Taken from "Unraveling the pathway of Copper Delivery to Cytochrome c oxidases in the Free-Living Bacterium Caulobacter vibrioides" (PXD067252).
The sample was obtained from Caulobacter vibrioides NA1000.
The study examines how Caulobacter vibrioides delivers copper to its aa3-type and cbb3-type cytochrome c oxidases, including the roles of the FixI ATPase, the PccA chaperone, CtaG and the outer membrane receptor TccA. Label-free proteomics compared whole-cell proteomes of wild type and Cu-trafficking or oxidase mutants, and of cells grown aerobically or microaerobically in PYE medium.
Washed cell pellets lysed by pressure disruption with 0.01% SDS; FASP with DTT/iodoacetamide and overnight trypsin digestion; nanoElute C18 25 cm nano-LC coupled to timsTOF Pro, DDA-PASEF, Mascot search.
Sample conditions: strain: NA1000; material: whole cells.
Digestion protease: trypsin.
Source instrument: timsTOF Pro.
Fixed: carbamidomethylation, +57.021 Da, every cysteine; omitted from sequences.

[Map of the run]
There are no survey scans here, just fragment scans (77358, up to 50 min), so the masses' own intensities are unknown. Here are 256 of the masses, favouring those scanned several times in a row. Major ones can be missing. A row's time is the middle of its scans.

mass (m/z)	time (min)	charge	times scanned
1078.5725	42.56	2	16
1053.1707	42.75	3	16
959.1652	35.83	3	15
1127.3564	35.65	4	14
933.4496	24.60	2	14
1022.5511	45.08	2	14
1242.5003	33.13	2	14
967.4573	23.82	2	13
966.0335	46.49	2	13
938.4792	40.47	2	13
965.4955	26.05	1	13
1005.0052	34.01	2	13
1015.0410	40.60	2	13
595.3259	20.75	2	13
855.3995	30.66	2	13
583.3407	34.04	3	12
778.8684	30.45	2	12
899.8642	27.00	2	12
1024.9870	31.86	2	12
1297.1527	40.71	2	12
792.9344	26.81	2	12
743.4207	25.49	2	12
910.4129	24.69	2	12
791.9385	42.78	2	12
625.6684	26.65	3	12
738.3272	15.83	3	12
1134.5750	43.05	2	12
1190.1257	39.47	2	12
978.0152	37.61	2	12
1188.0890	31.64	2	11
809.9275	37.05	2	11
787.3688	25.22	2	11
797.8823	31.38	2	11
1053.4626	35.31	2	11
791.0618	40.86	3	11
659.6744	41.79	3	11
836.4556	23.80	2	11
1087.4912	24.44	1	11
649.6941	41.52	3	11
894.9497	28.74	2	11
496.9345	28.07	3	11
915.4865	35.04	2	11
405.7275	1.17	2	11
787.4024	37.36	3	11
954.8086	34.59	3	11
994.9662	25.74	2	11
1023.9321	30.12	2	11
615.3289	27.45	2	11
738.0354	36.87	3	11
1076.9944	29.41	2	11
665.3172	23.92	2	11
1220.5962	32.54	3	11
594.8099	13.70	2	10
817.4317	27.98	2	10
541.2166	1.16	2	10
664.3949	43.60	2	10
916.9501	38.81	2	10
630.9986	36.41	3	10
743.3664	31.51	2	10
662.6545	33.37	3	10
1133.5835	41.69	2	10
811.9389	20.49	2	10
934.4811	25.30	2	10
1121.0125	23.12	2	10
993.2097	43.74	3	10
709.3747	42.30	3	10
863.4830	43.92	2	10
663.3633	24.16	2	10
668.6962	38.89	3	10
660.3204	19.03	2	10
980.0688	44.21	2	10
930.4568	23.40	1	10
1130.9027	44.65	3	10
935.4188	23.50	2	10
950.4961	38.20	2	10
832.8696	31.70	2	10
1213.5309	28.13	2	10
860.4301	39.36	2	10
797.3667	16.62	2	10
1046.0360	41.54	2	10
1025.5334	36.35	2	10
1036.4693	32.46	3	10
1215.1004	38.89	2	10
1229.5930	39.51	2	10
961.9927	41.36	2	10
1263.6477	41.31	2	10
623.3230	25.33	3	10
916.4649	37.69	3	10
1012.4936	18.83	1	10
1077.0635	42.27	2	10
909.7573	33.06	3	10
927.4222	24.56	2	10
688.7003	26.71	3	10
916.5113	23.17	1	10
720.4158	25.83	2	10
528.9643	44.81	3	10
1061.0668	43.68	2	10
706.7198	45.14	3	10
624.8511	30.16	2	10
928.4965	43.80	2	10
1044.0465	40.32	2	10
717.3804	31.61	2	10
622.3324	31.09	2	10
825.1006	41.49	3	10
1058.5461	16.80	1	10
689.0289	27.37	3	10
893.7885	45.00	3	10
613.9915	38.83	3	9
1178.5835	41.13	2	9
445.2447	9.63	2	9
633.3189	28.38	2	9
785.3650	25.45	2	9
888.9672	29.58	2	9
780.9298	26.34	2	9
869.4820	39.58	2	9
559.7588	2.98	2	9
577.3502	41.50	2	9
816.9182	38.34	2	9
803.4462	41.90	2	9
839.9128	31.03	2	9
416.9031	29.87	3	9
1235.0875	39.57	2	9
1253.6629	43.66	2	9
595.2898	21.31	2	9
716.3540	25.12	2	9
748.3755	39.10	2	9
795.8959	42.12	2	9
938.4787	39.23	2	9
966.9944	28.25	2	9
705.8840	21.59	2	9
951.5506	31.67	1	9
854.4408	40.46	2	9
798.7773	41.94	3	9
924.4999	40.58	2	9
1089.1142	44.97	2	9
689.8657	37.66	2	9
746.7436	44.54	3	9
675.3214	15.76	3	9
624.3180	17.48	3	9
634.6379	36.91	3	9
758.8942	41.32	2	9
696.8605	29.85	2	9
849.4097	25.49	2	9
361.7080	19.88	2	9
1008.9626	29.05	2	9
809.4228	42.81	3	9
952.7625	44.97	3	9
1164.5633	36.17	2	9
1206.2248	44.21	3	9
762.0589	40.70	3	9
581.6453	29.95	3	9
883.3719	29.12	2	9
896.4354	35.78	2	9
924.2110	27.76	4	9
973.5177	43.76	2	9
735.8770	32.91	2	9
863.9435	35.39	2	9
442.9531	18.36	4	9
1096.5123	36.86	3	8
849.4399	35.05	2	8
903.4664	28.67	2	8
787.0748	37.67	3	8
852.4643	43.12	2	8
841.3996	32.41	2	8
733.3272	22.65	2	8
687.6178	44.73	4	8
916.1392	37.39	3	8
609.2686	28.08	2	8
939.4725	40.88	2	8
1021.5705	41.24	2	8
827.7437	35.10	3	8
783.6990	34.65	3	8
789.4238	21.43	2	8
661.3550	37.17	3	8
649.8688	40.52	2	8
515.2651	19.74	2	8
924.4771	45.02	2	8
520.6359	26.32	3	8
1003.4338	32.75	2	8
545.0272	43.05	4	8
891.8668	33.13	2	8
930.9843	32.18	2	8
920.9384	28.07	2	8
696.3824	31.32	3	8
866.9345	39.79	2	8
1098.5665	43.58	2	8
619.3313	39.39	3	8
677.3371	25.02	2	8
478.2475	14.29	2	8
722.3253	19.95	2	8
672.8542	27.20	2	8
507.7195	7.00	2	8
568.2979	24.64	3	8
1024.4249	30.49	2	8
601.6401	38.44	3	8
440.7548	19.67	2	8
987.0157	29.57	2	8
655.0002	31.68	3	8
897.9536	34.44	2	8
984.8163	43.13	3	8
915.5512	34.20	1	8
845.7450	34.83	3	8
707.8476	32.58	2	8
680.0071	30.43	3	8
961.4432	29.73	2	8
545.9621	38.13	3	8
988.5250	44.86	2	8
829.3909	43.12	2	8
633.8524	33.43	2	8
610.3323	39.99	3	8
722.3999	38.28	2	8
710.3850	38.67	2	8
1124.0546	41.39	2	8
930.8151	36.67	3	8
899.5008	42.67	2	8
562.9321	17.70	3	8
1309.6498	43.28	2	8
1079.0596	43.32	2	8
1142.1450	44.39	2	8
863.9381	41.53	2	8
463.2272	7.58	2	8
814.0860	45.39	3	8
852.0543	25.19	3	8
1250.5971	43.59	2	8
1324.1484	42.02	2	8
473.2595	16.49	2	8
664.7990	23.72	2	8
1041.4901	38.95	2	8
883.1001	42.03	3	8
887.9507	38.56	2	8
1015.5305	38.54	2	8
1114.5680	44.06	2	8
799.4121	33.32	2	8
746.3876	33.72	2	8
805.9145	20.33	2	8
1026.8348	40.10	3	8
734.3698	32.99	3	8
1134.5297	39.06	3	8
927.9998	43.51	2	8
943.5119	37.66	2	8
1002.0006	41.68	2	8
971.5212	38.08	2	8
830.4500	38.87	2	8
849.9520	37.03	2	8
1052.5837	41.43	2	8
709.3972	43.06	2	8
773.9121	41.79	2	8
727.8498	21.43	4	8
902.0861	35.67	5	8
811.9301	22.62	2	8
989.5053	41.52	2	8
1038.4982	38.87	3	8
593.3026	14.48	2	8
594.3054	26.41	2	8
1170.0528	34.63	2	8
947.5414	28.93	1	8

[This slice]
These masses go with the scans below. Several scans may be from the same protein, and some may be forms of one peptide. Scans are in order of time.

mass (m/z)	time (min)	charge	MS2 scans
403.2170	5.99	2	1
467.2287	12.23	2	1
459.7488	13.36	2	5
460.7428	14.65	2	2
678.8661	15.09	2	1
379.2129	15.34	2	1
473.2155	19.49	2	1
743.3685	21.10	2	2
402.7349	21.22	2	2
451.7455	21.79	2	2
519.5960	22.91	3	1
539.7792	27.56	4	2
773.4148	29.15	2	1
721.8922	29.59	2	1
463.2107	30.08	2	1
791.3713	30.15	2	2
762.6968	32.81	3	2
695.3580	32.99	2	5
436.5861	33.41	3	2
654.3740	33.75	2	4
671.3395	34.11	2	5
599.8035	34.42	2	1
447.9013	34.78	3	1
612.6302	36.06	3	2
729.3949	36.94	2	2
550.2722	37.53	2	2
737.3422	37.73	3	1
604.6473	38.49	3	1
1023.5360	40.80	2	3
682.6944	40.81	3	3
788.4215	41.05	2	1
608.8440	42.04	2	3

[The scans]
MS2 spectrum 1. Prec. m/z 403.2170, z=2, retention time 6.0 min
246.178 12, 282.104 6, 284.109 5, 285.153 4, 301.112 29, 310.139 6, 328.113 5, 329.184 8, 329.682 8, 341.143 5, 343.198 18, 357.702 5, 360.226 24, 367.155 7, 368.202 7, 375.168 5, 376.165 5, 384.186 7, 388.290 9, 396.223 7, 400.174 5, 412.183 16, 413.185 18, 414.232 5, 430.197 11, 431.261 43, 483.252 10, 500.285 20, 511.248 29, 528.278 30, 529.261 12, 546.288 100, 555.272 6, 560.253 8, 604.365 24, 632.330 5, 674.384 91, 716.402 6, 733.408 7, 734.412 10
Peptide call: MKDANVK
How sure: 99%
Runners-up: none
Peak annotations: 246.178 is y2+, 360.226 is y3+, 431.261 is y4+, 546.288 is y5+, 674.384 is y6+, 375.168 is b3+, 560.253 is b5+, 343.198 is y3-NH3+, 414.232 is y4-NH3+, 528.278 is y5-H2O+, 529.261 is y5-NH3+, 329.184 is y6-NH3++, 301.112 is int. DAN

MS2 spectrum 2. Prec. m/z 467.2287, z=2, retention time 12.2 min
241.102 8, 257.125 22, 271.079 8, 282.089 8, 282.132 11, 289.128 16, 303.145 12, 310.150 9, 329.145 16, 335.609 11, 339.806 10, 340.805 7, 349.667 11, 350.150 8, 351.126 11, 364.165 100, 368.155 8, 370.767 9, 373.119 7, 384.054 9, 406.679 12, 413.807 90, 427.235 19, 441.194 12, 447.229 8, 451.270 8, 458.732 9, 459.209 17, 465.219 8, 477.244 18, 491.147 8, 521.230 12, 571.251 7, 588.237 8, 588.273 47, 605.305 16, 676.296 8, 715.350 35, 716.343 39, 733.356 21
Peptide call: AEQQIGCK
How sure: 99%
Runners-up: none
Peak annotations: 364.165 is y3+, 477.244 is y4+, 605.305 is y5+, 733.356 is y6+, 329.145 is b3+, 588.273 is y5-NH3+, 716.343 is y6-NH3+

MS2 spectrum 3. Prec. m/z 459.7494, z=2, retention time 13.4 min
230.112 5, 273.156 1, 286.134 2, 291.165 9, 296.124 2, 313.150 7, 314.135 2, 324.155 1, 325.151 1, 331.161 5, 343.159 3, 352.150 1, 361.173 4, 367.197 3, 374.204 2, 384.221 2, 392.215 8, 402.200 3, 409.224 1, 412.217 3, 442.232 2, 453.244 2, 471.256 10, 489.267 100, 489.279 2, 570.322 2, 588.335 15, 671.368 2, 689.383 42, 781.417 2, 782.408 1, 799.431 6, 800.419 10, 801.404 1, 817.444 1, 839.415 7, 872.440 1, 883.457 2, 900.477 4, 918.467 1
Peptide call: TQTVPTSGK
How sure: 99%
Runners-up: none
Peak annotations: 291.165 is y3+, 392.215 is y4+, 489.267 is y5+, 588.335 is y6+, 689.383 is y7+, 817.444 is y8+, 409.224 is y8++, 230.112 is b2+, 331.161 is b3+, 273.156 is y3-H2O+, 374.204 is y4-H2O+, 471.256 is y5-H2O+, 570.322 is y6-H2O+, 671.368 is y7-H2O+, 799.431 is y8-H2O+, 800.419 is y8-NH3+, 313.150 is b3-H2O+, 314.135 is b3-NH3+, 412.217 is b4-H2O+, 343.159 is int. PTSG

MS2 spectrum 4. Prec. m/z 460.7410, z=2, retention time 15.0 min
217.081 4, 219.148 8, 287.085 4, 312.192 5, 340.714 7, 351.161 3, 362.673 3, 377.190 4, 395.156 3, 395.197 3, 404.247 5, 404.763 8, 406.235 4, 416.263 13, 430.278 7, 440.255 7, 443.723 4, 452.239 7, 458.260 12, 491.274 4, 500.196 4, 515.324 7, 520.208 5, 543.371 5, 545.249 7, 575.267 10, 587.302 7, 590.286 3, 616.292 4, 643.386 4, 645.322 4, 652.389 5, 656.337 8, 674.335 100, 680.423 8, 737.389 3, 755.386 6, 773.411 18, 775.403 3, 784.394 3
Peptide call: unassigned

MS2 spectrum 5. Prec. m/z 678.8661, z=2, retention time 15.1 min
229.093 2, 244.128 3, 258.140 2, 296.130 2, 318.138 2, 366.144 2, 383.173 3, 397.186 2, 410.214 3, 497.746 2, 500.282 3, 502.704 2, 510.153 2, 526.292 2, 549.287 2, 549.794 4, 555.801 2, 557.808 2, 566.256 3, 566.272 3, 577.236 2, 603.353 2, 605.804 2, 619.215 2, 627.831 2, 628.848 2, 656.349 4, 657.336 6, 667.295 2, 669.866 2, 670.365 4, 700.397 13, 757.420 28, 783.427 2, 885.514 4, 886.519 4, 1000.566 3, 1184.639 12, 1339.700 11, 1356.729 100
Peptide call: TAANNKGPTVVER
How sure: 99%
Runners-up: none
Peak annotations: 603.353 is y5+, 700.397 is y6+, 757.420 is y7+, 885.514 is y8+, 500.282 is y9++, 1184.639 is y11+, 244.128 is b3+, 657.336 is b7+, 669.866 is p-H2O++, 1356.729 is p+, 670.365 is p-H2O++ 13C

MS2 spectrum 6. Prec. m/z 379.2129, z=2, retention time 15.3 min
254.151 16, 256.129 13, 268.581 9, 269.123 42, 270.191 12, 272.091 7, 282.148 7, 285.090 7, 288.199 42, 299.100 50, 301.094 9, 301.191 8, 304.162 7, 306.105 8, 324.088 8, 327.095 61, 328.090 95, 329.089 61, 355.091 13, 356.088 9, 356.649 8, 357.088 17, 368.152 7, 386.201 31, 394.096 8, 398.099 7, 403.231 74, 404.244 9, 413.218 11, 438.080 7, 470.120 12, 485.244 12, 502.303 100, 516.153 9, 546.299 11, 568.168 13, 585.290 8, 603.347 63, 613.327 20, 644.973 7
Peptide call: GPTVVER
How sure: 95%
Runners-up: none
Peak annotations: 304.162 is y2+, 403.231 is y3+, 502.303 is y4+, 603.347 is y5+, 256.129 is b3+, 386.201 is y3-NH3+

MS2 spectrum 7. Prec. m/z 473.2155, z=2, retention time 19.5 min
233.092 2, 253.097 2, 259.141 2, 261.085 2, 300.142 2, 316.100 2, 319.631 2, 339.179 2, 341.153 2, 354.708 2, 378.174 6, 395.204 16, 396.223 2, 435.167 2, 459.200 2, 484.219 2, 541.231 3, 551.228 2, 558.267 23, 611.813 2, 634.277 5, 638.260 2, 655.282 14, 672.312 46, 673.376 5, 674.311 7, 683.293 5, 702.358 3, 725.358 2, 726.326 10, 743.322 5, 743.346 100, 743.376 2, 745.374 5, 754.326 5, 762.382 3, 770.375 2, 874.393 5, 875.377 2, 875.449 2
Peptide call: AMANYYGR
How sure: 99%
Runners-up: none
Peak annotations: 395.204 is y3+, 558.267 is y4+, 672.312 is y5+, 743.346 is y6+, 874.393 is y7+, 551.228 is b5+, 378.174 is y3-NH3+, 655.282 is y5-NH3+, 726.326 is y6-NH3+

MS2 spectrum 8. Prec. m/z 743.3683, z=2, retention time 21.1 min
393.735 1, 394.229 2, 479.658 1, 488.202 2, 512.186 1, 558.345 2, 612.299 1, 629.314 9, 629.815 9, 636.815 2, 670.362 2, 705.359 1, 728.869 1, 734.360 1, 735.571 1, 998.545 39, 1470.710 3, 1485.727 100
Peptide call: LDSGDPDVEAGVRR
How sure: 90%
Runners-up: none
Peak annotations: 558.345 is y5+, 393.735 is y7++, 998.545 is y9+, 629.314 is y12++, 488.202 is b5+, 670.362 is y6-NH3+, 734.360 is p-H2O++, 1485.727 is p+, 629.815 is y12++ 13C

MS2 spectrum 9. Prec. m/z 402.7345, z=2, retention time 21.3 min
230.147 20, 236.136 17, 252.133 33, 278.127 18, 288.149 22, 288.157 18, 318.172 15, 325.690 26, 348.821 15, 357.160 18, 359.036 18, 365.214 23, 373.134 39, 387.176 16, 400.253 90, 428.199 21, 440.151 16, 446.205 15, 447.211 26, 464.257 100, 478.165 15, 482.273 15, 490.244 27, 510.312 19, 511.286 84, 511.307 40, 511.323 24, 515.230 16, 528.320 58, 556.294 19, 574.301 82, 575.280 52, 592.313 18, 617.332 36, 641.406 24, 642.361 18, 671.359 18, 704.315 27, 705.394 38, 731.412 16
Peptide call: VLQGLM[Oxidation]K
How sure: 99%
Runners-up: none
Peak annotations: 464.257 is y4+, 592.313 is y5+, 705.394 is y6+, 511.323 is b5+, 400.253 is y4-CH4SO+, 575.280 is y5-NH3+, 288.149 is y5-NH3++, 446.205 is int. QGLM[Oxidation]

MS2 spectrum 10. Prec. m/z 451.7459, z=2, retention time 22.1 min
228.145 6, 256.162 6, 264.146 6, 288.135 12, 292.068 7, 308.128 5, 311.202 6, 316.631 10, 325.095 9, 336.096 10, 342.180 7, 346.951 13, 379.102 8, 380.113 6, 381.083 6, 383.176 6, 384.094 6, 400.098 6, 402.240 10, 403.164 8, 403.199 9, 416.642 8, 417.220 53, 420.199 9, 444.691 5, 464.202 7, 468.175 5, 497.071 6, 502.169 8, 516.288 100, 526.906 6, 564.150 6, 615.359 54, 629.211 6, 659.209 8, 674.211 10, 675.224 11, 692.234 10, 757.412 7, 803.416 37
Peptide call: VGMVVGNAR
How sure: 98%
Runners-up: none
Peak annotations: 417.220 is y4+, 516.288 is y5+, 615.359 is y6+, 803.416 is y8+, 288.135 is b3+, 228.145 is y2-H2O+

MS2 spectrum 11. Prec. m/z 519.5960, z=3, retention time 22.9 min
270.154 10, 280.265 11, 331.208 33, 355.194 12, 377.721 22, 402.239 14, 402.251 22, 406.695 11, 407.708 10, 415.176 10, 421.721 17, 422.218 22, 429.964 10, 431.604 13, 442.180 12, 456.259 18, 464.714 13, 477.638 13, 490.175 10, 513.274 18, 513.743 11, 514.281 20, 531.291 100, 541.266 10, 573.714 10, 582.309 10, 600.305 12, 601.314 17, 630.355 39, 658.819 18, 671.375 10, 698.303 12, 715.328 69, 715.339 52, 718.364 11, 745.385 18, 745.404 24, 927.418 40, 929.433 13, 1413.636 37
Peptide call: ARLDSGDPDVEAGVR
How sure: 99%
Runners-up: none
Peak annotations: 331.208 is y3+, 402.251 is y4+, 531.291 is y5+, 630.355 is y6+, 745.385 is y7+, 421.721 is y8++, 456.259 is b4+, 600.305 is b6+, 715.339 is b7+, 406.695 is b8++, 927.418 is b9+, 513.743 is b10++, 513.274 is y5-H2O+, 582.309 is b6-H2O+, 698.303 is b7-NH3+

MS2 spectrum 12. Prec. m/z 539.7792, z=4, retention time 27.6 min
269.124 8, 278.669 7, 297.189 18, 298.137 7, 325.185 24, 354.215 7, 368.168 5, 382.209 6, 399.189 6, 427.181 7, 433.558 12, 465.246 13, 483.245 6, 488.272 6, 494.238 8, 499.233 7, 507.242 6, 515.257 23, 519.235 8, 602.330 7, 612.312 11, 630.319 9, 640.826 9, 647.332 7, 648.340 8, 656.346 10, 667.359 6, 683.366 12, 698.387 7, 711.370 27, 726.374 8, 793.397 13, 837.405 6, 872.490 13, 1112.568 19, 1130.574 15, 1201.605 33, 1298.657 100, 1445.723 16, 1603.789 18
Peptide call: VEPGGLGTFPAEEPKKDDAAK
How sure: 90%
Runners-up: none
Peak annotations: 519.235 is y5+, 647.332 is y6+, 872.490 is y8+, 1130.574 is y10+, 1201.605 is y11+, 1298.657 is y12+, 433.558 is y12+++, 1445.723 is y13+, 1603.789 is y15+, 711.370 is b8+, 630.319 is y6-NH3+, 1112.568 is y10-H2O+, 640.826 is y12-H2O++, 793.397 is y15-H2O++, 298.137 is int. PAE, 325.185 is int. PGGL, 382.209 is int. PGGLG, 427.181 is int. PAEE

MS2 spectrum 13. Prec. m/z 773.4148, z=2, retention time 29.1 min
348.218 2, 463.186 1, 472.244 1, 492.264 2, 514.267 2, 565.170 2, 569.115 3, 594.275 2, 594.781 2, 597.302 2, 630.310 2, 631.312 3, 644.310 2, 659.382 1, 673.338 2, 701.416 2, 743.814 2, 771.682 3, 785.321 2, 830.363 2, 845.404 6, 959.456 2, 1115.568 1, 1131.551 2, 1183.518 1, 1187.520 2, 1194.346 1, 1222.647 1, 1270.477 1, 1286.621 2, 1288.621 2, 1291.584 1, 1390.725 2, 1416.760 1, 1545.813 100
Peptide call: REEVTTEGGLDVIK
How sure: 90%
Runners-up: none
Peak annotations: 701.416 is y7+, 514.267 is b4+, 845.404 is b7+, 959.456 is b9+, 594.275 is b11++, 1286.621 is b12+, 597.302 is b5-H2O+, 1545.813 is p+, 594.781 is b11++ 13C

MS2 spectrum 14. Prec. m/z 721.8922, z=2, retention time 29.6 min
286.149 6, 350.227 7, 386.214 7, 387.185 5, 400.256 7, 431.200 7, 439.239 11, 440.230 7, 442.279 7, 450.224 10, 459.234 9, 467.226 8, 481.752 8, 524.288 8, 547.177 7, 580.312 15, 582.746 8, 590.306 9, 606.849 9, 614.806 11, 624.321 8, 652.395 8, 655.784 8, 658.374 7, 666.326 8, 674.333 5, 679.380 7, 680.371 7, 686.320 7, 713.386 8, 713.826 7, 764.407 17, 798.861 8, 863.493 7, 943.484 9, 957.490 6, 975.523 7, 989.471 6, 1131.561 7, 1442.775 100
Peptide call: ETVHIVQAYVAGR
How sure: 90%
Runners-up: none
Peak annotations: 764.407 is y7+, 606.849 is y11++, 467.226 is b4+, 580.312 is b5+, 679.380 is b6+, 286.149 is y3-NH3+, 713.386 is p-NH3++, 1442.775 is p+

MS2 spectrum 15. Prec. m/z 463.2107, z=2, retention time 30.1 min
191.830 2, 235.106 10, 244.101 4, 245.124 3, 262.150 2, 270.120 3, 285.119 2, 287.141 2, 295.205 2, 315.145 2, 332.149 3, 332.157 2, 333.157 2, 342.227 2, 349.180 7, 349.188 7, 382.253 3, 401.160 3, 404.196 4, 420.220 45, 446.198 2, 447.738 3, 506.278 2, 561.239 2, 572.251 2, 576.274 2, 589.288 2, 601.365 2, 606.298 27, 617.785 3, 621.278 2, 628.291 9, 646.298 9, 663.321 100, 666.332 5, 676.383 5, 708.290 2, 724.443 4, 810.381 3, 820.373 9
Peptide call: DFGWASSR
How sure: 99%
Runners-up: none
Peak annotations: 262.150 is y2+, 349.180 is y3+, 420.220 is y4+, 606.298 is y5+, 663.321 is y6+, 810.381 is y7+, 245.124 is y2-NH3+, 332.157 is y3-NH3+, 646.298 is y6-NH3+, 235.106 is a2+, 315.145 is int. GWA

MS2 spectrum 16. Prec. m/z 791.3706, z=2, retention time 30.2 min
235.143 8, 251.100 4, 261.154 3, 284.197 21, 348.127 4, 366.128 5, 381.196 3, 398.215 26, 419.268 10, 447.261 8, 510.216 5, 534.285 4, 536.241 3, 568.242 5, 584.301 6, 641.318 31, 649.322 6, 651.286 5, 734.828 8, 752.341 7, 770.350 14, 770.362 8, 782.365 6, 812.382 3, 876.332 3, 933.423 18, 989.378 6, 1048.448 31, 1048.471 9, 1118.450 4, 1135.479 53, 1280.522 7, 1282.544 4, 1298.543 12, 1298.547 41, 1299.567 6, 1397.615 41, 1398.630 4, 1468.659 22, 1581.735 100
Peptide call: LAVYSDYEGWHNK
How sure: 99%
Runners-up: none
Peak annotations: 261.154 is y2+, 398.215 is y3+, 584.301 is y4+, 641.318 is y5+, 770.362 is y6+, 933.423 is y7+, 1048.448 is y8+, 1135.479 is y9+, 568.242 is y9++, 1298.543 is y10+, 1397.615 is y11+, 1468.659 is y12+, 734.828 is y12++, 284.197 is b3+, 447.261 is b4+, 649.322 is b6+, 812.382 is b7+, 752.341 is y6-H2O+, 1118.450 is y9-NH3+, 1280.522 is y10-H2O+, 419.268 is a4+, 782.365 is p-H2O++, 1581.735 is p+, 366.128 is int. YSD, 1398.630 is y11+ 13C

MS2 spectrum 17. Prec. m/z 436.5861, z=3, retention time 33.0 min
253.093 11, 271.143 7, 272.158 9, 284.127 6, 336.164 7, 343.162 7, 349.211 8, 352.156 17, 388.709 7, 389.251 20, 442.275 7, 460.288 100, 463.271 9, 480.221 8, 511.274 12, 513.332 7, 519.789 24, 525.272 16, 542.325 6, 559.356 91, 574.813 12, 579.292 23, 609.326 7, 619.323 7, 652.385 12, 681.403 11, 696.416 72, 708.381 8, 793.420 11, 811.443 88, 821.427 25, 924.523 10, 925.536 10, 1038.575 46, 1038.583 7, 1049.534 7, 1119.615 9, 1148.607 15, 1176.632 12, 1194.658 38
Peptide call: LGVNIDHVATIR
How sure: 99%
Runners-up: none
Peak annotations: 389.251 is y3+, 460.288 is y4+, 559.356 is y5+, 696.416 is y6+, 811.443 is y7+, 924.523 is y8+, 1038.575 is y9+, 519.789 is y9++, 1194.658 is y11+, 442.275 is y4-H2O+, 542.325 is y5-NH3+, 511.274 is y9-NH3++, 253.093 is int. DH, 271.143 is int. GVN, 272.158 is int. VAT, 343.162 is int. NID, 480.221 is int. NIDH

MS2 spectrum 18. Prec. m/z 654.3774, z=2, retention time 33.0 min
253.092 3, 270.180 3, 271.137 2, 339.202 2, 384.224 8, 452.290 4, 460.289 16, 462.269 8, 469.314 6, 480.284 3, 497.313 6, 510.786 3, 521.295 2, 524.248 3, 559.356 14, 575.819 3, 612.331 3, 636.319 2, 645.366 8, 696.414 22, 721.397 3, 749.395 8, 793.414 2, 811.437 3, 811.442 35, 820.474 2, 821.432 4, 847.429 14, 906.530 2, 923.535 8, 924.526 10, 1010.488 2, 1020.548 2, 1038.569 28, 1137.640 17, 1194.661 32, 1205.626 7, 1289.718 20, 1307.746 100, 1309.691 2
Same neutral mass as scan 17, at another charge and at about the same time. Recurring here: scan 17's y4+, y5+, y6+, y7+, y8+, y9+ and y11+.
Peptide call: LGVNIDHVATIR
How sure: 99%
Runners-up: none
Peak annotations: 460.289 is y4+, 559.356 is y5+, 696.414 is y6+, 811.442 is y7+, 924.526 is y8+, 1038.569 is y9+, 1137.640 is y10+, 1194.661 is y11+, 270.180 is b3+, 384.224 is b4+, 497.313 is b5+, 612.331 is b6+, 749.395 is b7+, 1020.548 is b10+, 480.284 is b5-NH3+, 469.314 is a5+, 721.397 is a7+, 645.366 is p-H2O++, 1307.746 is p+, 253.092 is int. DH

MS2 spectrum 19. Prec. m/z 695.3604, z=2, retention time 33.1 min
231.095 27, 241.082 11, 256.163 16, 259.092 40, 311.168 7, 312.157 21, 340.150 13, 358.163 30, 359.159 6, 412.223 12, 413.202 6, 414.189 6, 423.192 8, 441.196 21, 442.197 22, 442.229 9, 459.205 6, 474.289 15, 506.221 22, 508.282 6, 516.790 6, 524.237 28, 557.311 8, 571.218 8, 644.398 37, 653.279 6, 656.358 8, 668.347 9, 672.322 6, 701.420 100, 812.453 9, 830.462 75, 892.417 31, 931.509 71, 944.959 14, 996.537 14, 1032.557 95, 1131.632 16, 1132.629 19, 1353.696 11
Peptide call: EEVTTEGGLDVIK
How sure: 99%
Runners-up: none
Peak annotations: 474.289 is y4+, 644.398 is y6+, 701.420 is y7+, 830.462 is y8+, 931.509 is y9+, 1032.557 is y10+, 516.790 is y10++, 1131.632 is y11+, 259.092 is b2+, 358.163 is b3+, 459.205 is b4+, 812.453 is y8-H2O+, 557.311 is y11-H2O++, 241.082 is b2-H2O+, 340.150 is b3-H2O+, 441.196 is b4-H2O+, 231.095 is a2+, 1132.629 is y11+ 13C

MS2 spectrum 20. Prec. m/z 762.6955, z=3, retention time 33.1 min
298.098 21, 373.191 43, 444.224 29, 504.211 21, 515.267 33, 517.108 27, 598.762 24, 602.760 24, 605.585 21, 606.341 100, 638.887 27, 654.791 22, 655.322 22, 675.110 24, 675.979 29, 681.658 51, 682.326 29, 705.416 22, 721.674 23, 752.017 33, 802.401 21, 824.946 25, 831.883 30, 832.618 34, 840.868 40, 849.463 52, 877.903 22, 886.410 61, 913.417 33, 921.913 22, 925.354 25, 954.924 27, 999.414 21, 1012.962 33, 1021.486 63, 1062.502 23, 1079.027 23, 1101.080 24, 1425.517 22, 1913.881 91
Peptide call: MLQAANHQGGN[Deamidated]QGEGSVLGGFGR
How sure: 35%
Runners-up: MLQAAN[Deamidated]HQGGNQGEGSVLGGFGR, 20%; MLQAANHQGGNQ[Deamidated]GEGSVLGGFGR, 20%; MLQAANHQ[Deamidated]GGNQGEGSVLGGFGR, 15%
Peak annotations under the best match: 606.341 is y6+, 705.416 is y7+, 849.463 is y9+, 886.410 is y18++, 921.913 is y19++, 1913.881 is y20+, 1021.486 is y21++, 373.191 is b3+, 444.224 is b4+, 515.267 is b5+, 654.791 is b13++, 840.868 is b17++, 877.903 is y18-NH3++, 913.417 is y19-NH3++, 1012.962 is y21-NH3++, 831.883 is b17-H2O++

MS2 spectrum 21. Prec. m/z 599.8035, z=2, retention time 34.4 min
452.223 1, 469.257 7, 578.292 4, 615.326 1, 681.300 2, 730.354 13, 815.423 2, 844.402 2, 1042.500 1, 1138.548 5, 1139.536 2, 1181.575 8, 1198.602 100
Peptide call: RPTPYDFFR
How sure: 99%
Runners-up: none
Peak annotations: 469.257 is y3+, 844.402 is y6+, 1042.500 is y8+, 615.326 is b5+, 730.354 is b6+, 1198.602 is p+

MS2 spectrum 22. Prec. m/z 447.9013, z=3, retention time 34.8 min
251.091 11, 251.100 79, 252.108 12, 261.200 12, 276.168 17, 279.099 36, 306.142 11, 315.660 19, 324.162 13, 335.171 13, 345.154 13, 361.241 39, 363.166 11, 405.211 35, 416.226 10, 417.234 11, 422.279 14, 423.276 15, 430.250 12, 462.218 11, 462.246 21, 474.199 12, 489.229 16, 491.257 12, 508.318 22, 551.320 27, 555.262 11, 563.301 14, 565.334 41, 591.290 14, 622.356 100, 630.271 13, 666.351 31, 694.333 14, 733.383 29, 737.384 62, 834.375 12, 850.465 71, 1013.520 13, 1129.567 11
Peptide call: FKEWEGGFTIK
How sure: 99%
Runners-up: none
Peak annotations: 361.241 is y3+, 508.318 is y4+, 565.334 is y5+, 622.356 is y6+, 276.168 is b2+, 405.211 is b3+, 591.290 is b4+, 834.375 is b7+, 733.383 is y7-H2O+, 306.142 is int. GFT, 363.166 is int. GGFT
Another precursor seems to contribute: IVDYLADEFKK, charge 3, m/z 447.57; its peaks: 551.320 is y4+, 737.384 is y6+, 850.465 is y7+, 1013.520 is y8+

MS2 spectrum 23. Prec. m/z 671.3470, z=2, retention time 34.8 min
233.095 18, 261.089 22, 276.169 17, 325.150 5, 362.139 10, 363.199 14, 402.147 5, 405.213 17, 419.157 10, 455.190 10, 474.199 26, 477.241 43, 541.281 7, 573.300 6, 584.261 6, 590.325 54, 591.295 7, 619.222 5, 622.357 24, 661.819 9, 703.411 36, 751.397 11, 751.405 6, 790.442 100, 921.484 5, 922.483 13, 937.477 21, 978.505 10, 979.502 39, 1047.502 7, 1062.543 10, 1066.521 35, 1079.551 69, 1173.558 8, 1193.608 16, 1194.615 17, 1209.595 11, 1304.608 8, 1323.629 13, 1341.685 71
Same neutral mass as scan 22, at another charge and at about the same time. Shared peaks include that scan's b2+, b3+, b4+ and y6+.
Peptide call: FKEWEGGFTIK
How sure: 99%
Runners-up: none
Peak annotations: 622.357 is y6+, 751.397 is y7+, 937.477 is y8+, 1066.521 is y9+, 1194.615 is y10+, 276.169 is b2+, 405.213 is b3+, 591.295 is b4+, 1341.685 is p+
Another precursor seems to contribute: METGMSLLNSTR, charge 2, m/z 670.32; its peaks: 261.089 is b2+, 362.139 is b3+, 363.199 is y3+, 419.157 is b4+, 477.241 is y4+, 590.325 is y5+, 703.411 is y6+, 790.442 is y7+, 921.484 is y8+, 978.505 is y9+, 1079.551 is y10+

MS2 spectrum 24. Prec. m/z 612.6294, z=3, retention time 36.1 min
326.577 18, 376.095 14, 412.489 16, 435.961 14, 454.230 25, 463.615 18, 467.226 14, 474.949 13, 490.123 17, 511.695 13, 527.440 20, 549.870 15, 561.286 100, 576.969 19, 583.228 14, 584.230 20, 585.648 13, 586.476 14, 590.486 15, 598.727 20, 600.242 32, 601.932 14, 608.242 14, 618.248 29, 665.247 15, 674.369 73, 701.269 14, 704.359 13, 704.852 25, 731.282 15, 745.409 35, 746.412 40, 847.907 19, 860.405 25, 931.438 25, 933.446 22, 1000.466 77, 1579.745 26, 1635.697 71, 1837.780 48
Peptide call: AAWRPYDACALIEDGK
How sure: 90%
Runners-up: none
Peak annotations: 561.286 is y5+, 674.369 is y6+, 745.409 is y7+, 860.405 is b7+, 931.438 is b8+

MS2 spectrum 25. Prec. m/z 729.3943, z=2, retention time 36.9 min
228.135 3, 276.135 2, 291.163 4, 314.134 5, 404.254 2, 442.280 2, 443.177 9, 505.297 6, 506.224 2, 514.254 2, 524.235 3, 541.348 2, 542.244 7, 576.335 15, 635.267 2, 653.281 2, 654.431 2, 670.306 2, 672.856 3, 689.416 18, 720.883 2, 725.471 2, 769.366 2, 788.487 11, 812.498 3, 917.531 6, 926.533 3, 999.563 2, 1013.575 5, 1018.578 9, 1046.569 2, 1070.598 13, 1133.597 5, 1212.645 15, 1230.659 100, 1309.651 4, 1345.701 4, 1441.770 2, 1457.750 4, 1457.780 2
Peptide call: LNPDTEVIATLGSK
How sure: 99%
Runners-up: none
Peak annotations: 291.163 is y3+, 404.254 is y4+, 505.297 is y5+, 576.335 is y6+, 689.416 is y7+, 788.487 is y8+, 917.531 is y9+, 1018.578 is y10+, 1133.597 is y11+, 1230.659 is y12+, 672.856 is y13++, 228.135 is b2+, 670.306 is b6+, 769.366 is b7+, 1212.645 is y12-H2O+, 524.235 is b5-NH3+, 653.281 is b6-NH3+, 720.883 is p-NH3++, 1457.780 is p+, 314.134 is int. PDT, 443.177 is int. PDTE, 542.244 is int. PDTEV
Another precursor seems to contribute: GAFIGSNSALVAPVR, charge 2, m/z 729.91; its peaks: 276.135 is b3+, 442.280 is y4+, 541.348 is y5+, 654.431 is y6+, 725.471 is y7+, 812.498 is y8+, 1013.575 is y10+, 1070.598 is y11+

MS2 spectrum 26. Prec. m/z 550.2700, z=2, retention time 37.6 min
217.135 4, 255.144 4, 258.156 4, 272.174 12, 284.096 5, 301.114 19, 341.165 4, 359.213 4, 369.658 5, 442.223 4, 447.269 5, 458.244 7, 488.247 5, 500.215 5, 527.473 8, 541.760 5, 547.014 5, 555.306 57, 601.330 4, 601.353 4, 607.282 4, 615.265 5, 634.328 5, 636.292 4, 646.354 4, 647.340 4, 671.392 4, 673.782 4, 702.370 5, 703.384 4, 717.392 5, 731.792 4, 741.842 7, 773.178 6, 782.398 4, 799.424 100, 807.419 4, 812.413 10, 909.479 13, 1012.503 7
Peptide call: DGQPFPWPR
How sure: 99%
Runners-up: none
Peak annotations: 272.174 is y2+, 458.244 is y3+, 555.306 is y4+, 702.370 is y5+, 799.424 is y6+, 301.114 is b3+, 255.144 is y2-NH3+, 782.398 is y6-NH3+, 541.760 is p-NH3++

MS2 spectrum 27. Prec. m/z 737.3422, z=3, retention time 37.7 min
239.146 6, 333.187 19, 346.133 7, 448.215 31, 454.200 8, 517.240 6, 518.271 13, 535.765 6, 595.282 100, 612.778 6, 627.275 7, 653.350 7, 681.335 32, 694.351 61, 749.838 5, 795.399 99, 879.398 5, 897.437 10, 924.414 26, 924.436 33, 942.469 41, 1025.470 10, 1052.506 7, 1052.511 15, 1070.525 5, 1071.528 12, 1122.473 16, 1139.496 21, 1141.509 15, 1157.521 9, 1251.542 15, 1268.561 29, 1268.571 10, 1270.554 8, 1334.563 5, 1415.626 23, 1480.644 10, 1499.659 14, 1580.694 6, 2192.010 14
Peptide call: VRDFYNETDQFTVFDSAR
How sure: 99%
Runners-up: none
Peak annotations: 333.187 is y3+, 448.215 is y4+, 595.282 is y5+, 694.351 is y6+, 795.399 is y7+, 942.469 is y8+, 1070.525 is y9+, 535.765 is y9++, 518.271 is b4+, 681.335 is b5+, 924.414 is b7+, 1025.470 is b8+, 1268.561 is b10+, 1415.626 is b11+, 1052.511 is y9-H2O+, 239.146 is b2-NH3+, 454.200 is b7-NH3++, 1122.473 is b9-H2O+, 1499.659 is b12-NH3+, 749.838 is b12-H2O++

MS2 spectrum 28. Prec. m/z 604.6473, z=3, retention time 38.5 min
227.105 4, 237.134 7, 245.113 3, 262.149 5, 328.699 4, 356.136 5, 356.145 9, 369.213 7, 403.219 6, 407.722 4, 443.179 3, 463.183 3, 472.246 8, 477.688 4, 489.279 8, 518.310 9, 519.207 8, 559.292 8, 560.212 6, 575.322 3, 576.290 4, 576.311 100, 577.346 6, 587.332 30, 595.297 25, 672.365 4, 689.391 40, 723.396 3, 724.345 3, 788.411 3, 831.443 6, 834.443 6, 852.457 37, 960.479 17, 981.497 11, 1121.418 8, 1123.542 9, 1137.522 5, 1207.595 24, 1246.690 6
Peptide call: HVPALSPEEYLSNISR
How sure: 99%
Runners-up: none
Peak annotations: 262.149 is y2+, 489.279 is y4+, 576.311 is y5+, 689.391 is y6+, 852.457 is y7+, 981.497 is y8+, 1207.595 is y10+, 788.411 is y14++, 237.134 is b2+, 518.310 is b5+, 831.443 is b8+, 960.479 is b9+, 1123.542 is b10+, 472.246 is y4-NH3+, 559.292 is y5-NH3+, 672.365 is y6-NH3+, 834.443 is y7-H2O+, 595.297 is y10-H2O++, 587.332 is b6-H2O+, 356.145 is int. PEE, 369.213 is int. PALS, 443.179 is int. SPEE, 519.207 is int. PEEY

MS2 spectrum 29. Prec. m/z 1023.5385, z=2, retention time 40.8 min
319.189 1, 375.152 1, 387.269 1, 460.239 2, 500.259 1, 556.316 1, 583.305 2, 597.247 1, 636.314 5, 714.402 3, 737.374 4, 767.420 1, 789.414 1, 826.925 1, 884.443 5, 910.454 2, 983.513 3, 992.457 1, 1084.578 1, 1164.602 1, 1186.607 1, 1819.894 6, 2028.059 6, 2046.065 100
Peptide call: LITGESLFTTVFTHHGTGK
How sure: 90%
Runners-up: none
Peak annotations: 636.314 is y6+, 737.374 is y7+, 884.443 is y8+, 983.513 is y9+, 1819.894 is y17+, 910.454 is y17++, 714.402 is b7+, 583.305 is b6-H2O+, 2046.065 is p+

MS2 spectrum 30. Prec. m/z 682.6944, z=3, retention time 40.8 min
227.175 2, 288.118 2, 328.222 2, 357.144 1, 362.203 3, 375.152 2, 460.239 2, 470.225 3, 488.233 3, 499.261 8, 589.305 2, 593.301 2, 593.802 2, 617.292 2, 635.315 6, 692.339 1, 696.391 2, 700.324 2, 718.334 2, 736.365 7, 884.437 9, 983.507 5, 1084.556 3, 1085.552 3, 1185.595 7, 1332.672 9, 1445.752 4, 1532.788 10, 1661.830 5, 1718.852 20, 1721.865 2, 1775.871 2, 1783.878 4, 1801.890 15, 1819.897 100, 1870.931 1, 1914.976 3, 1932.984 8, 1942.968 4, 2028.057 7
The same neutral mass as scan 29, at another charge and at about the same time. Recurring here: scan 29's y8+, y9+ and y17+.
Peptide call: LITGESLFTTVFTHHGTGK
How sure: 99%
Runners-up: none
Peak annotations: 362.203 is y4+, 499.261 is y5+, 884.437 is y8+, 983.507 is y9+, 1084.556 is y10+, 1185.595 is y11+, 593.301 is y11++, 1332.672 is y12+, 1445.752 is y13+, 1532.788 is y14+, 1661.830 is y15+, 1718.852 is y16+, 1819.897 is y17+, 1932.984 is y18+, 227.175 is b2+, 328.222 is b3+, 1801.890 is y17-H2O+, 1914.976 is y18-H2O+, 696.391 is b7-H2O+, 288.118 is int. TGE, 375.152 is int. TGES, 593.802 is y11++ 13C, 1085.552 is y10+ 13C

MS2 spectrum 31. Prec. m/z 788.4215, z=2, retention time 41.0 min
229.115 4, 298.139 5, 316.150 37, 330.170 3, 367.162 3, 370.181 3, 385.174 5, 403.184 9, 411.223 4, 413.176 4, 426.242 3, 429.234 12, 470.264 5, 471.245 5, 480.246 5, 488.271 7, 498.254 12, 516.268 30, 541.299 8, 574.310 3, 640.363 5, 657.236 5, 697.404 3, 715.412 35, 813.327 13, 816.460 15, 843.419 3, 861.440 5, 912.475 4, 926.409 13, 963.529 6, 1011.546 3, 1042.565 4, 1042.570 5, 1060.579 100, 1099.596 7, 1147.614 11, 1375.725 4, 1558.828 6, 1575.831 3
Peptide call: SIDLSPFTPTASLAR
How sure: 99%
Runners-up: none
Peak annotations: 715.412 is y7+, 816.460 is y8+, 963.529 is y9+, 1060.579 is y10+, 1147.614 is y11+, 574.310 is y11++, 1375.725 is y13+, 316.150 is b3+, 429.234 is b4+, 516.268 is b5+, 861.440 is b8+, 697.404 is y7-H2O+, 1042.570 is y10-H2O+, 298.139 is b3-H2O+, 411.223 is b4-H2O+, 498.254 is b5-H2O+, 843.419 is b8-H2O+, 488.271 is a5+, 470.264 is int. PTASL, 541.299 is int. PTASLA

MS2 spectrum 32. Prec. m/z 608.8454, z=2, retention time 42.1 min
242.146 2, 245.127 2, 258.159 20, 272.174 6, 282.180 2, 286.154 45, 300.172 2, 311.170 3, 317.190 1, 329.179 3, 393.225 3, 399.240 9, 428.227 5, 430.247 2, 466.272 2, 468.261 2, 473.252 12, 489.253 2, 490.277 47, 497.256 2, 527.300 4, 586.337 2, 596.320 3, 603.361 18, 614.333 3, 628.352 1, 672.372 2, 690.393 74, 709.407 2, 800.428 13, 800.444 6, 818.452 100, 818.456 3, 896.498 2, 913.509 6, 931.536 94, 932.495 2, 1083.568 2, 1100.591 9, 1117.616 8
Peptide call: VWIQSLPFAR
How sure: 99%
Runners-up: none
Peak annotations: 393.225 is y3+, 490.277 is y4+, 603.361 is y5+, 690.393 is y6+, 818.452 is y7+, 931.536 is y8+, 466.272 is y8++, 1117.616 is y9+, 286.154 is b2+, 399.240 is b3+, 527.300 is b4+, 614.333 is b5+, 473.252 is y4-NH3+, 586.337 is y5-NH3+, 800.444 is y7-H2O+, 1100.591 is y9-NH3+, 596.320 is b5-H2O+, 709.407 is b6-H2O+, 258.159 is a2+, 245.127 is int. PF, 272.174 is int. WI-CO, 300.172 is int. WI, 311.170 is int. IQS-H2O, 329.179 is int. IQS, 428.227 is int. WIQ

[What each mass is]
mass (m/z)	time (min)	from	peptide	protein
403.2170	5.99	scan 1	MKDANVK	Membrane alanine aminopeptidase (A0A0H3C5Y0)
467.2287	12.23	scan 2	AEQQIGCK	Uncharacterized protein (A0A0H3C9W7)
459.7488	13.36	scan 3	TQTVPTSGK	Low-affinity zinc transport protein (A0A0H3C3B1)
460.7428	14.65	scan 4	unlabelled	-
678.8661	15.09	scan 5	TAANNKGPTVVER	Membrane alanine aminopeptidase (A0A0H3C5Y0)
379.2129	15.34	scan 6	GPTVVER	Membrane alanine aminopeptidase (A0A0H3C5Y0)
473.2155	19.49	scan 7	AMANYYGR	Aminotransferase (A0A0H3C7C8)
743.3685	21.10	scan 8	LDSGDPDVEAGVRR	Membrane alanine aminopeptidase (A0A0H3C5Y0)
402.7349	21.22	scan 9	VLQGLM[Oxidation]K	Low-affinity zinc transport protein (A0A0H3C3B1)
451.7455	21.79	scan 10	VGMVVGNAR	Aminotransferase (A0A0H3C7C8)
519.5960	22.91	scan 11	ARLDSGDPDVEAGVR	Membrane alanine aminopeptidase (A0A0H3C5Y0)
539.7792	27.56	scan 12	VEPGGLGTFPAEEPKKDDAAK	Membrane alanine aminopeptidase (A0A0H3C5Y0)
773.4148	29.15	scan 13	REEVTTEGGLDVIK	pdxJ
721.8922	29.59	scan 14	ETVHIVQAYVAGR	Uncharacterized protein (A0A0H3C9W7)
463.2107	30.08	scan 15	DFGWASSR	Membrane alanine aminopeptidase (A0A0H3C5Y0)
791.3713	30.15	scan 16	LAVYSDYEGWHNK	Membrane alanine aminopeptidase (A0A0H3C5Y0)
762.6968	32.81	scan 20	MLQAANHQGGN[Deamidated]QGEGSVLGGFGR (site uncertain)	AIM24 family protein (A0A0H3C5S8)
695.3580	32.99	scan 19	EEVTTEGGLDVIK	pdxJ
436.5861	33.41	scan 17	LGVNIDHVATIR	pdxJ
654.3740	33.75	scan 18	LGVNIDHVATIR	pdxJ
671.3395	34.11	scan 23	FKEWEGGFTIK	Membrane alanine aminopeptidase (A0A0H3C5Y0)
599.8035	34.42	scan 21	RPTPYDFFR	Membrane alanine aminopeptidase (A0A0H3C5Y0)
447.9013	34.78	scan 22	FKEWEGGFTIK	Membrane alanine aminopeptidase (A0A0H3C5Y0)
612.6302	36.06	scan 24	AAWRPYDACALIEDGK	S-formylglutathione hydrolase (A0A0H3CB24)
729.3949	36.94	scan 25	LNPDTEVIATLGSK	Aminotransferase (A0A0H3C7C8)
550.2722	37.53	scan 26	DGQPFPWPR	Hot dog superfamily thioesterase (A0A0H3C3E4)
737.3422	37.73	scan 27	VRDFYNETDQFTVFDSAR	Membrane alanine aminopeptidase (A0A0H3C5Y0)
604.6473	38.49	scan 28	HVPALSPEEYLSNISR	Aminotransferase (A0A0H3C7C8)
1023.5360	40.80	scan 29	LITGESLFTTVFTHHGTGK	AIM24 family protein (A0A0H3C5S8)
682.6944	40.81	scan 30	LITGESLFTTVFTHHGTGK	AIM24 family protein (A0A0H3C5S8)
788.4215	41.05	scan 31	SIDLSPFTPTASLAR	Hot dog superfamily thioesterase (A0A0H3C3E4)
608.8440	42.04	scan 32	VWIQSLPFAR	AIM24 family protein (A0A0H3C5S8)

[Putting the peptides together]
- Scans 1, 5, 6, 8, 11, 12, 15, 16, 21, 22, 23 and 27: 11 peptides of Membrane alanine aminopeptidase (CCNA_01202, A0A0H3C5Y0). These scans cover residues 141-151, 230-242, 331-338, 560-568, 602-617, 628-640, 644-661 and 780-807 of its 807 residues.
- Scans 2 and 14: 2 peptides of Uncharacterized protein (CCNA_02748, A0A0H3C9W7). These scans cover residues 4-16 and 22-29 of its 82 residues.
- Scans 3 and 9: 2 peptides of Low-affinity zinc transport protein (CCNA_00323, A0A0H3C3B1). These scans cover residues 2-10 and 83-89 of its 365 residues.
- Scans 7, 10, 25 and 28: 4 peptides of Aminotransferase (CCNA_01446, A0A0H3C7C8). These scans cover residues 77-84, 90-103, 143-158 and 248-256 of its 406 residues.
- Scans 13, 17, 18 and 19: 3 peptides of Pyridoxine 5'-phosphate synthase (pdxJ, B8H623). These scans cover residues 5-16 and 100-113 of its 254 residues.
- Scans 20, 29, 30 and 32: 3 peptides of AIM24 family protein (CCNA_01172, A0A0H3C5S8). These scans cover residues 87-105, 239-248 and 253-275 of its 280 residues.
- Scans 26 and 31: 2 peptides of Hot dog superfamily thioesterase (CCNA_00361, A0A0H3C3E4). These scans cover residues 124-132 and 153-167 of its 315 residues.